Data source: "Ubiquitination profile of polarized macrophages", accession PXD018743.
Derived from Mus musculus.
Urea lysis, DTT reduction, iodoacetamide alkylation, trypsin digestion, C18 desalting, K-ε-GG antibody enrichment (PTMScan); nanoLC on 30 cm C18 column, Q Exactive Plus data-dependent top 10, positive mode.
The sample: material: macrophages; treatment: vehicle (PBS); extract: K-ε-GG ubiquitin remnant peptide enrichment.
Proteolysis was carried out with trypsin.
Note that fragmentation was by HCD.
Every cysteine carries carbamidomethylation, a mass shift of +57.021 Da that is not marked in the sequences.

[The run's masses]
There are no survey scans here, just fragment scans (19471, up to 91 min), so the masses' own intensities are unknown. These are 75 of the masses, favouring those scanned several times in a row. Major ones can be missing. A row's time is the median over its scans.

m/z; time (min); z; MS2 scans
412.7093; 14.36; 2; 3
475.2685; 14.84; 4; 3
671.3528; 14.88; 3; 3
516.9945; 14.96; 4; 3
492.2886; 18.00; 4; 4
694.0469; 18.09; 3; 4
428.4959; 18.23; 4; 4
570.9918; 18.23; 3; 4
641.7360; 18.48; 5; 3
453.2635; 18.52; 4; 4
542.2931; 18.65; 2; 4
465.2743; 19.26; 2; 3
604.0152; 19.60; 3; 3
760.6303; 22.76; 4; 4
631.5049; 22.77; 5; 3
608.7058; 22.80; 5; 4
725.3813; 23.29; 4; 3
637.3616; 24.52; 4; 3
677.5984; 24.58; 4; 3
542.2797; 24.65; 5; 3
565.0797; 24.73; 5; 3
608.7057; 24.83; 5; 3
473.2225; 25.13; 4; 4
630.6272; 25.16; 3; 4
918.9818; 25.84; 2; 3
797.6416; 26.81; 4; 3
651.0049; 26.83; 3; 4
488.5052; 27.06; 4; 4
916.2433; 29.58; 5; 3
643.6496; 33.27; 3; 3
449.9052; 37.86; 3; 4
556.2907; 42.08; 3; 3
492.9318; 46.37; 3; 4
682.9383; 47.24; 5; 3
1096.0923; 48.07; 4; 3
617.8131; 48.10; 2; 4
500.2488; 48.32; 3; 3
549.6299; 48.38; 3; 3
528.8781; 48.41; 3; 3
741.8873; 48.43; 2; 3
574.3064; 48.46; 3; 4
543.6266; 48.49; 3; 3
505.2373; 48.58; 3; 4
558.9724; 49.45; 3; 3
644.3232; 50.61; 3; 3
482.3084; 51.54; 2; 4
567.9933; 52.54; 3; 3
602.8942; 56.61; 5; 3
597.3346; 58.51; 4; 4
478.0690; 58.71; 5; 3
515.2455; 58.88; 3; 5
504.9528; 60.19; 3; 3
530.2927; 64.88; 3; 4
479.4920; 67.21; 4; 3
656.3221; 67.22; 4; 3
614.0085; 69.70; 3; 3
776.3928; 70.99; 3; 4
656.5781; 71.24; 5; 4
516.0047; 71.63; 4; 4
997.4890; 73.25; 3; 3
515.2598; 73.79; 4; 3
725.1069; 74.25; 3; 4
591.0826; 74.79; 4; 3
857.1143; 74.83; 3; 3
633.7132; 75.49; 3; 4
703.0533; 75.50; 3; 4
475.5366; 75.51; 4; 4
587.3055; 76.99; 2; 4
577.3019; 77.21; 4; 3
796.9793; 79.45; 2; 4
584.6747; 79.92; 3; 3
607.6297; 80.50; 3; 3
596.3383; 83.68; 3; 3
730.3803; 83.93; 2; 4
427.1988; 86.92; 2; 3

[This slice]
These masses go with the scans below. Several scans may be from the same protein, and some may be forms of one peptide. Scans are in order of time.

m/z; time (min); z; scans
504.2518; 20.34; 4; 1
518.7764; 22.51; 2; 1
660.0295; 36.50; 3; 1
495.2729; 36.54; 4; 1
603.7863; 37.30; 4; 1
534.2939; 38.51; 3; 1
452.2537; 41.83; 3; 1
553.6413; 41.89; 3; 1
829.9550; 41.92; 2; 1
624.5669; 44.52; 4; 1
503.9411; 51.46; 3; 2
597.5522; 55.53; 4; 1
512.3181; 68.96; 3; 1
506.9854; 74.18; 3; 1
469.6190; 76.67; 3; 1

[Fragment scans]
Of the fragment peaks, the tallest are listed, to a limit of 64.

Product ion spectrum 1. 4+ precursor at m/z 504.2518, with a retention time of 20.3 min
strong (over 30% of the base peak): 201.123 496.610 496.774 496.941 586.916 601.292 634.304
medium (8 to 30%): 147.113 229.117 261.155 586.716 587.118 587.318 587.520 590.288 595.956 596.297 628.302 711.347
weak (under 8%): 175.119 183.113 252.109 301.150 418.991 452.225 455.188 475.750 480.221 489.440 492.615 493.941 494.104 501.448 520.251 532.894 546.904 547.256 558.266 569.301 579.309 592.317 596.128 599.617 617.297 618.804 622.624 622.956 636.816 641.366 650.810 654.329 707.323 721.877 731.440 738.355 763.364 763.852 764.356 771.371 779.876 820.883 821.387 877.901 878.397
Fragment assignments: y1 at 147.113; y2 at 261.155; y5 at 601.292; y5^2 at 301.150; y6 at 738.355; y9^2 at 618.804; y10^2 at 654.329; y11^2 at 711.347; y12^2 at 779.876; y12^3 at 520.251; y13^3 at 558.266; y14^3 at 595.956; y15^3 at 634.304; b2 at 229.117; y12-NH3^2 at 771.371; a2 at 201.123; int. PNEN at 455.188; int. DLNH at 480.221
Best match: IDLNHNAK(gg)QQHPNENK [confident]

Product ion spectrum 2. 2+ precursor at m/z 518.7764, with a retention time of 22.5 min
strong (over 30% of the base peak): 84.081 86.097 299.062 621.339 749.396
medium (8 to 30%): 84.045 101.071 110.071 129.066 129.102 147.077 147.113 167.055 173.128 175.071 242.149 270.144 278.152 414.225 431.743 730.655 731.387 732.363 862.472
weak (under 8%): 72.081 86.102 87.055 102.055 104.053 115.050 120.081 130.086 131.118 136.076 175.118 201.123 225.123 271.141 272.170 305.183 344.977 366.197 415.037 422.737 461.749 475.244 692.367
Fragment assignments: y1 at 147.113; y2 at 278.152; y4 at 621.339; y5 at 749.396; y6 at 862.472; y6^2 at 431.743; b2 at 175.071; y1-H2O at 129.102; y1-NH3 at 130.086; y5-H2O at 731.387; y5-NH3 at 732.363; y5-H2O^2 at 366.197; y6-H2O^2 at 422.737; b3-H2O at 270.144; a2 at 147.077; int. SL-CO at 173.128; int. SL at 201.123; int. LQ at 242.149; imm. Q-NH3 at 84.045; imm. K-NH3 at 84.081; imm. L/I at 86.097; imm. Q at 101.071; imm. M at 104.053
Best match: SSLQTK(gg)MK [confident]

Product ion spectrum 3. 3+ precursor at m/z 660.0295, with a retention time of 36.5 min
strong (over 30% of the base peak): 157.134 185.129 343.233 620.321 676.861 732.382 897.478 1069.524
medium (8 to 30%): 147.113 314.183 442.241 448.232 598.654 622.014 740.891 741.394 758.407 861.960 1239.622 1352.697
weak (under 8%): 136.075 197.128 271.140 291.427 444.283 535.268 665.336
Fragment assignments: y1 at 147.113; y3 at 343.233; y4 at 444.283; y7 at 758.407; y8^2 at 448.232; y10 at 1069.524; y10^2 at 535.268; y12 at 1239.622; y12^2 at 620.321; y13^2 at 676.861; y14^2 at 740.891; y15^2 at 861.960; y16^2 at 897.478; y16^3 at 598.654; b2 at 185.129; b13^2 at 732.382; a2 at 157.134; int. PV at 197.128; int. AK(gg) at 314.183; int. AK(gg)Q at 442.241
Best match: AIAK(gg)QLGISSHENATPVK [confident]

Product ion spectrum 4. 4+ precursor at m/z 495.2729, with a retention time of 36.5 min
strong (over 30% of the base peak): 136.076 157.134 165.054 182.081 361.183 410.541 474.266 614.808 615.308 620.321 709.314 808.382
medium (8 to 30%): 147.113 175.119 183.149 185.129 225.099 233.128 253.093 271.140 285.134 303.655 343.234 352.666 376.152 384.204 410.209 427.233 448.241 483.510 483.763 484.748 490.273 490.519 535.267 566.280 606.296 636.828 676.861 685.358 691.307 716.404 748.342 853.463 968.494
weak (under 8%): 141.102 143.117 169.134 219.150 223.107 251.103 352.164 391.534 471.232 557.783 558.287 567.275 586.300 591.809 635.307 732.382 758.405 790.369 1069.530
The same neutral mass as scan 3, in a different charge state and at about the same time. The peaks in common include scan 3's b13^2, y1, y3, y7, y10, y10^2, y12^2 and y13^2.
Fragment assignments: y1 at 147.113; y3 at 343.234; y7 at 758.405; y10 at 1069.530; y10^2 at 535.267; y11^2 at 591.809; y12^2 at 620.321; y13^2 at 676.861; b2 at 185.129; b13^2 at 732.382; a2 at 157.134
Best match: AIAK(gg)QLGISSHENATPVK [confident]

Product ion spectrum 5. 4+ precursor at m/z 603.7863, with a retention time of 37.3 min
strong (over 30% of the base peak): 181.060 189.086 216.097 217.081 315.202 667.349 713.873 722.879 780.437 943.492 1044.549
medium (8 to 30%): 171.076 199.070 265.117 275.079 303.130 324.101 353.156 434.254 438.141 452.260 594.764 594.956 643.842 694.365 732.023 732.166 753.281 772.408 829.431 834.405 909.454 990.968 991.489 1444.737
Fragment assignments: y3 at 315.202; y4 at 452.260; y6 at 667.349; y7 at 780.437; y8 at 943.492; y9 at 1044.549; y10^2 at 643.842; y11^2 at 694.365; y12 at 1444.737; y12^2 at 722.879; y13^2 at 772.408; y14^2 at 829.431; y15^2 at 909.454; y16^2 at 990.968; b2 at 216.097; b3 at 303.130; y12-H2O^2 at 713.873; b2-NH3 at 199.070; int. SE-CO at 189.086; int. SE at 217.081; int. TY at 265.117; int. CN at 275.079; int. YC at 324.101; int. TNH at 353.156; int. YCN at 438.141
Best match: SQSEYCNVGTK(gg)TYLTNHPAK [confident]

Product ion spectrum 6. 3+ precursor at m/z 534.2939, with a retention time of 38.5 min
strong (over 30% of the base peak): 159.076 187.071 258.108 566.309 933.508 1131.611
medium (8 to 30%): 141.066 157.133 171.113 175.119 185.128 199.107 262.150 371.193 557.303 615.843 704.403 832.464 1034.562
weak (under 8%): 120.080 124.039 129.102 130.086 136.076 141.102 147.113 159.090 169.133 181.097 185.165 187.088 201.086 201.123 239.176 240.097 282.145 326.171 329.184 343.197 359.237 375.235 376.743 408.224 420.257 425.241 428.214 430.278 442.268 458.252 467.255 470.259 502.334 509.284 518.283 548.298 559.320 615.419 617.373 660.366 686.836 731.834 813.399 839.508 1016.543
Fragment assignments: y1 at 175.119; y2 at 262.150; y3 at 375.235; y4 at 617.373; y5 at 704.403; y6 at 832.464; y7 at 933.508; y7^2 at 467.255; y8 at 1034.562; y9 at 1131.611; y9^2 at 566.309; y10^2 at 615.843; b2 at 187.071; b3 at 258.108; b4 at 371.193; b5 at 470.259; y6-NH3^2 at 408.224; y7-H2O^2 at 458.252; y8-H2O at 1016.543; y9-H2O^2 at 557.303; b3-H2O at 240.097; a2 at 159.076; a4 at 343.197; a5 at 442.268; int. AL-CO at 157.133; int. PT-CO at 171.113; int. PT-H2O at 181.097; int. AL at 185.128; int. PT at 199.107; int. EA at 201.086; int. LS at 201.123; int. PTTQ at 428.214
Best match: GEALVPTTQSK(gg)LSR [confident]

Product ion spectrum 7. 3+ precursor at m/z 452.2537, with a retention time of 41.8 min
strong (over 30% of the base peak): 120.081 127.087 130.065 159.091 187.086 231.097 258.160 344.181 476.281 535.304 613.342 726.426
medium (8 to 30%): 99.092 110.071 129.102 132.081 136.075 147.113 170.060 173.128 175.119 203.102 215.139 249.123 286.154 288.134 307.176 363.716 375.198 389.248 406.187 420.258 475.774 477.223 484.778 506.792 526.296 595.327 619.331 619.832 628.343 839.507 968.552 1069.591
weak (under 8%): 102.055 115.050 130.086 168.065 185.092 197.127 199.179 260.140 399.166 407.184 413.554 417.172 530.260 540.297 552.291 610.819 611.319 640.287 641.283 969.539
Fragment assignments: y1 at 147.113; y2 at 389.248; y3 at 476.281; y4 at 613.342; y4^2 at 307.176; y5 at 726.426; y5^2 at 363.716; y6 at 839.507; y6^2 at 420.258; y7 at 968.552; y7^2 at 484.778; y8 at 1069.591; y8^2 at 535.304; y9^2 at 628.343; b2 at 286.154; y1-H2O at 129.102; y1-NH3 at 130.086; y4-H2O at 595.327; y7-H2O^2 at 475.774; y8-H2O^2 at 526.296; y9-H2O^2 at 619.331; y9-NH3^2 at 619.832; b5-H2O at 611.319; a2 at 258.160; int. TE-CO at 203.102; int. TE at 231.097; int. WT-CO at 260.140; int. WT at 288.134; int. TEL at 344.181; int. WTEL at 530.260; imm. E at 102.055; imm. H at 110.071; imm. W at 159.091
Best match: VWTELIHSK(gg)K [confident]

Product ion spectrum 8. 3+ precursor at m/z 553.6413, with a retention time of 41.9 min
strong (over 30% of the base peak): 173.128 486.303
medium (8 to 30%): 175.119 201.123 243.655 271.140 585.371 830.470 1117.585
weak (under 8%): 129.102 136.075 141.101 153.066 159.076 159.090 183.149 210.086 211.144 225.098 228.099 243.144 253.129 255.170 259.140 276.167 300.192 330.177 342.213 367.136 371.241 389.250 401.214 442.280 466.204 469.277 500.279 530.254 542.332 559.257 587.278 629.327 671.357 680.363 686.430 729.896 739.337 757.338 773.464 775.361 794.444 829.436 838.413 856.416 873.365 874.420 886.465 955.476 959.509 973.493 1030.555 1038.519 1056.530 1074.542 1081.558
Fragment assignments: y1 at 175.119; y2 at 276.167; y3 at 389.250; y4 at 486.303; y4^2 at 243.655; y5 at 585.371; y8 at 830.470; y9 at 959.509; y10 at 1030.555; y11 at 1117.585; y12^2 at 680.363; y13^2 at 729.896; b2 at 201.123; b3 at 300.192; b4 at 542.332; b7 at 829.436; b8 at 886.465; b9 at 973.493; b10 at 1074.542; y2-NH3 at 259.140; y3-H2O at 371.241; y4-NH3 at 469.277; y12-H2O^2 at 671.357; b9-H2O at 955.476; b10-H2O at 1056.530; a2 at 173.128; int. SA at 159.076; int. PL-CO at 183.149; int. PL at 211.144; int. K(gg)S at 330.177; int. VK(gg) at 342.213; int. K(gg)SA at 401.214; int. VK(gg)SA at 500.279; int. K(gg)SAE at 530.254
Best match: SLVK(gg)SAEGSTVPLTR [confident]

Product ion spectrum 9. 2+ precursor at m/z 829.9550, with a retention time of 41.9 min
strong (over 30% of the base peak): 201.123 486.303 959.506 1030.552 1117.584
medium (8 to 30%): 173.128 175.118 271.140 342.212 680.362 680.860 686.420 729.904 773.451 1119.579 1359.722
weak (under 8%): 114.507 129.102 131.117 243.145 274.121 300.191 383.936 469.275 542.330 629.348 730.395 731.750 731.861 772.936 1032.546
The same neutral mass as scan 8, at another charge and at about the same time. Shared peaks include scan 8's b4, y1, y4, y9, y10, y11, y12^2 and y13^2.
Fragment assignments: y1 at 175.118; y4 at 486.303; y6 at 686.420; y7 at 773.451; y9 at 959.506; y10 at 1030.552; y11 at 1117.584; y12 at 1359.722; y12^2 at 680.362; y13^2 at 729.904; b2 at 201.123; b3 at 300.191; b4 at 542.330; y4-NH3 at 469.275; a2 at 173.128; int. VK(gg) at 342.212; y12^2 M+1 at 680.860
Best match: SLVK(gg)SAEGSTVPLTR [confident]

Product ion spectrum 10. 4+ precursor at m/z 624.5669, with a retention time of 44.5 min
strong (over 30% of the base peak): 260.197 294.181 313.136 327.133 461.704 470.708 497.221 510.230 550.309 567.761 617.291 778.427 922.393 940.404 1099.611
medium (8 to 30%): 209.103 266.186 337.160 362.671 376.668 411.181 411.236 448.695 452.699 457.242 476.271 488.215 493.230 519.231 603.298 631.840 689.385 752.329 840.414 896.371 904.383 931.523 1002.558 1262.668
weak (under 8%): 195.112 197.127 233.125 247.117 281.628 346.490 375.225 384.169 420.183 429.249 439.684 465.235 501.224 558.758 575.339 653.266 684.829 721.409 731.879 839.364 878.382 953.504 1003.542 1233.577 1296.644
Fragment assignments: y2 at 260.197; y3 at 375.225; y4 at 476.271; y5 at 575.339; y6 at 689.385; y7 at 931.523; y8 at 1002.558; y9 at 1099.611; y9^2 at 550.309; y10 at 1262.668; y10^2 at 631.840; y13^2 at 778.427; b2 at 209.103; b4 at 493.230; b4^2 at 247.117; b5 at 653.266; b5^2 at 327.133; b6 at 752.329; b6^2 at 376.668; b7 at 839.364; b7^2 at 420.183; b8 at 940.404; b8^2 at 470.708; b9^2 at 519.231; b9^3 at 346.490; b10^2 at 567.761; b11 at 1233.577; b11^2 at 617.291; b7-H2O^2 at 411.181; b8-H2O at 922.393; b8-H2O^2 at 461.704; b9-H2O^2 at 510.230; b10-H2O^2 at 558.758; a4 at 465.235; int. PP at 195.112; int. PV at 197.127; int. PPV at 294.181; int. PAK(gg) at 411.236; int. PPVY at 457.242
Best match: HAFHCVSTPPVYPAK(gg)NVTDLK [confident]

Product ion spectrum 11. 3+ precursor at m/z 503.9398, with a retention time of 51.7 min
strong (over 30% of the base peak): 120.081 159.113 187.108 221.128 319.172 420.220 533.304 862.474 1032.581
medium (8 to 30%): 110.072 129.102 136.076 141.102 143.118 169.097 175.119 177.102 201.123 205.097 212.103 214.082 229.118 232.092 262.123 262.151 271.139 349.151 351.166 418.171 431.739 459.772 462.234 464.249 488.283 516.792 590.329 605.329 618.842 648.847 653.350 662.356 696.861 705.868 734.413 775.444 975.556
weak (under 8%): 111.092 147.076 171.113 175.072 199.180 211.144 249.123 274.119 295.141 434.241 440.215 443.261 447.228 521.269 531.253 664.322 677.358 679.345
Fragment assignments: y1 at 175.119; y2 at 262.151; y3 at 319.172; y4 at 420.220; y5 at 533.304; y6 at 775.444; y7 at 862.474; y7^2 at 431.739; y8 at 975.556; y8^2 at 488.283; y9 at 1032.581; y9^2 at 516.792; y10^2 at 590.329; y11^2 at 618.842; y12^2 at 662.356; y13^2 at 705.868; b2 at 187.108; y12-H2O^2 at 653.350; y13-H2O^2 at 696.861; b2-H2O at 169.097; a2 at 159.113; int. GL-CO at 143.118; int. SS-CO at 147.076; int. GL at 171.113; int. SS at 175.072; int. GF-CO at 177.102; int. LS at 201.123; int. GF at 205.097; int. SSG-H2O at 214.082; int. SSG at 232.092; int. SGFG at 349.151; int. LSK(gg) at 443.261; imm. F at 120.081
Best match: VSSGFGLSK(gg)LTGSR [confident]

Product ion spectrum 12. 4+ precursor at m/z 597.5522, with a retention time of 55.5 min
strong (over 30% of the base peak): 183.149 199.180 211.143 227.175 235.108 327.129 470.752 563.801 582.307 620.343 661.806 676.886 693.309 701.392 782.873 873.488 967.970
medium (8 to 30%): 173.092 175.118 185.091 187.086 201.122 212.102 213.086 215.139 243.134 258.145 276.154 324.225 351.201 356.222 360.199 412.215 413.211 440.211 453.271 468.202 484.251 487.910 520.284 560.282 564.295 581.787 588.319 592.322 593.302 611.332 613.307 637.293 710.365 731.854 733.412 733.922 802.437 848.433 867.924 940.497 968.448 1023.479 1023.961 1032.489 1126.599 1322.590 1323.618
Fragment assignments: y2 at 276.154; y3 at 413.211; y4 at 484.251; y7 at 848.433; y9^2 at 581.787; y10 at 1322.590; y10^2 at 661.806; y11^2 at 782.873; y13^2 at 867.924; y15^2 at 967.970; y16^2 at 1032.489; b2 at 211.143; b3 at 324.225; b4 at 453.271; b5 at 582.307; b7 at 710.365; b10^2 at 613.307; y2-H2O at 258.145; y16-H2O^2 at 1023.479; y16-NH3^2 at 1023.961; b5-H2O at 564.295; a2 at 183.149; precursor-NH3^4 at 593.302
Best match: PLIEEAGLK(gg)CWQNHLAHEK [confident]

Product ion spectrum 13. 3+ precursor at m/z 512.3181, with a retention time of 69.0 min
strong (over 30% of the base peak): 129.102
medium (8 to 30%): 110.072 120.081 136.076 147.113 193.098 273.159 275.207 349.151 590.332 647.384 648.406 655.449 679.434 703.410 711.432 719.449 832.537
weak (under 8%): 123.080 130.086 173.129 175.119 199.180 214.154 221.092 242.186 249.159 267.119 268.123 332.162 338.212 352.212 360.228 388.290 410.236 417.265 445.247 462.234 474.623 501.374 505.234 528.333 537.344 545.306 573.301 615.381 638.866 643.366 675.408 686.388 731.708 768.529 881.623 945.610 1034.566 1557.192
Fragment assignments: y1 at 147.113; y2 at 275.207; y3 at 388.290; y4 at 501.374; y5 at 648.406; y6 at 719.449; y6^2 at 360.228; y7 at 832.537; y8 at 945.610; y9^2 at 537.344; y11^2 at 647.384; y12^2 at 711.432; y12^3 at 474.623; b2 at 242.186; b5 at 590.332; b6 at 703.410; b6^2 at 352.212; b9 at 1034.566; y1-H2O at 129.102; y1-NH3 at 130.086; y6-CH4SO at 655.449; y7-CH4SO at 768.529; y8-CH4SO at 881.623; y11-CH4SO^2 at 615.381; y11-NH3^2 at 638.866; y12-CH4SO^2 at 679.434; b4-NH3 at 445.247; b5-NH3 at 573.301; b6-NH3 at 686.388; int. GY-CO at 193.098; int. GY at 221.092; int. LAM(ox) at 332.162; int. GYQ at 349.151; int. GYQL at 462.234; imm. Y at 136.076
Best match: IKGYQLLAM(ox)LLKK [confident]

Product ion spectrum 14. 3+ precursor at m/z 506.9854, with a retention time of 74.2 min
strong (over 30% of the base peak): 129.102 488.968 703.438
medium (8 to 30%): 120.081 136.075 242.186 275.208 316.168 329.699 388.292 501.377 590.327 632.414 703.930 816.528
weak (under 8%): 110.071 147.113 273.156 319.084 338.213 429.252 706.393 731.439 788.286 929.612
Against scan 13, the neutral mass is about 16.00 Da lighter. Shared peaks include that scan's b2, b5, y1, y2, y3 and y4. Moved by the same mass, divided by the ion's charge: scan 13's y5 to 632.414, y7 to 816.528, y8 to 929.612, y12^2 to 703.438.
Fragment assignments: y1 at 147.113; y2 at 275.208; y3 at 388.292; y4 at 501.377; y5 at 632.414; y7 at 816.528; y8 at 929.612; y12^2 at 703.438; b2 at 242.186; b5 at 590.327; y1-H2O at 129.102; int. LAM at 316.168; int. LLAM at 429.252; imm. Y at 136.075
Best match: IKGYQLLAMLLKK [confident]

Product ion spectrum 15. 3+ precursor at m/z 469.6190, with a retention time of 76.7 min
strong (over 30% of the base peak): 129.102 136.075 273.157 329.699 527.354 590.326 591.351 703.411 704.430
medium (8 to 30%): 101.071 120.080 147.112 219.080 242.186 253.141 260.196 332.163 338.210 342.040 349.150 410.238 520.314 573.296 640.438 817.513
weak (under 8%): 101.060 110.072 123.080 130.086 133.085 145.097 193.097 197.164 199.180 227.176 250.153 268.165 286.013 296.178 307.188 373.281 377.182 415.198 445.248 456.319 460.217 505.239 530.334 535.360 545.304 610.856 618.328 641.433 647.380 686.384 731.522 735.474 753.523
Compared with scan 13, this peptide measures about 128.10 Da lighter. Recurring here: scan 13's b2, b5, b6 and y1. Moved by the same mass, divided by the ion's charge: scan 13's y3 to 260.196 (y2 here), y4 to 373.281 (y3 here), y5 to 520.314 (y4 here), y6 to 591.351 (y5 here), y6^2 to 296.178 (y5^2 here).
Fragment assignments: y1 at 147.112; y2 at 260.196; y3 at 373.281; y4 at 520.314; y5 at 591.351; y5^2 at 296.178; y6 at 704.430; y7 at 817.513; y11^2 at 647.380; b2 at 242.186; b5 at 590.326; b6 at 703.411; y1-H2O at 129.102; y1-NH3 at 130.086; y4-CH4SO at 456.319; y5-CH4SO at 527.354; y6-CH4SO at 640.438; y7-CH4SO at 753.523; b4-NH3 at 445.248; b5-NH3 at 573.296; b6-NH3 at 686.384; int. LL-CO at 199.180; int. AM(ox) at 219.080; int. LL at 227.176; int. LAM(ox) at 332.163; int. GYQ at 349.150; imm. Q at 101.071; imm. Y at 136.075
Best match: IKGYQLLAM(ox)LLK [confident]

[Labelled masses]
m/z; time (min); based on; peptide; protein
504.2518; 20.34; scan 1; IDLNHNAK(gg)QQHPNENK; Tlr8
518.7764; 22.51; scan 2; SSLQTK(gg)MK; Tlr8
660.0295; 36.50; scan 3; AIAK(gg)QLGISSHENATPVK; Wdfy3
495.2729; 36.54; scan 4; AIAK(gg)QLGISSHENATPVK; Wdfy3
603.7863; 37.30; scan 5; SQSEYCNVGTK(gg)TYLTNHPAK; Wdfy3
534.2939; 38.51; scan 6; GEALVPTTQSK(gg)LSR; Wdfy3
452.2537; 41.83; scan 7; VWTELIHSK(gg)K; Wdfy3
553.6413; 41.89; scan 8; SLVK(gg)SAEGSTVPLTR; Wdfy3
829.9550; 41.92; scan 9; SLVK(gg)SAEGSTVPLTR; Wdfy3
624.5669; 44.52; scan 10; HAFHCVSTPPVYPAK(gg)NVTDLK; Wdfy3
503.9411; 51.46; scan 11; VSSGFGLSK(gg)LTGSR; Wdfy3
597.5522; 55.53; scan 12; PLIEEAGLK(gg)CWQNHLAHEK; Wdfy3
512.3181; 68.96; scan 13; IKGYQLLAM(ox)LLKK; Wdfy3
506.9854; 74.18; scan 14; IKGYQLLAMLLKK; Wdfy3
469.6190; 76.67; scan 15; IKGYQLLAM(ox)LLK; Wdfy3

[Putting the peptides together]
- Scans 1 and 2: 2 peptides of Toll-like receptor 8 (Tlr8, P58682). These scans cover residues 92-107 and 745-752 of its 1032 residues.
- Scans 3, 4, 5, 6, 7, 8, 9, 10, 11, 12, 13, 14 and 15: 10 peptides of WD repeat and FYVE domain-containing protein 3 (Wdfy3, Q6VNB8). These scans cover residues 811-831, 1007-1021, 1350-1367, 1451-1463, 1940-1959, 2202-2211, 2237-2255 and 2261-2288 of its 3508 residues.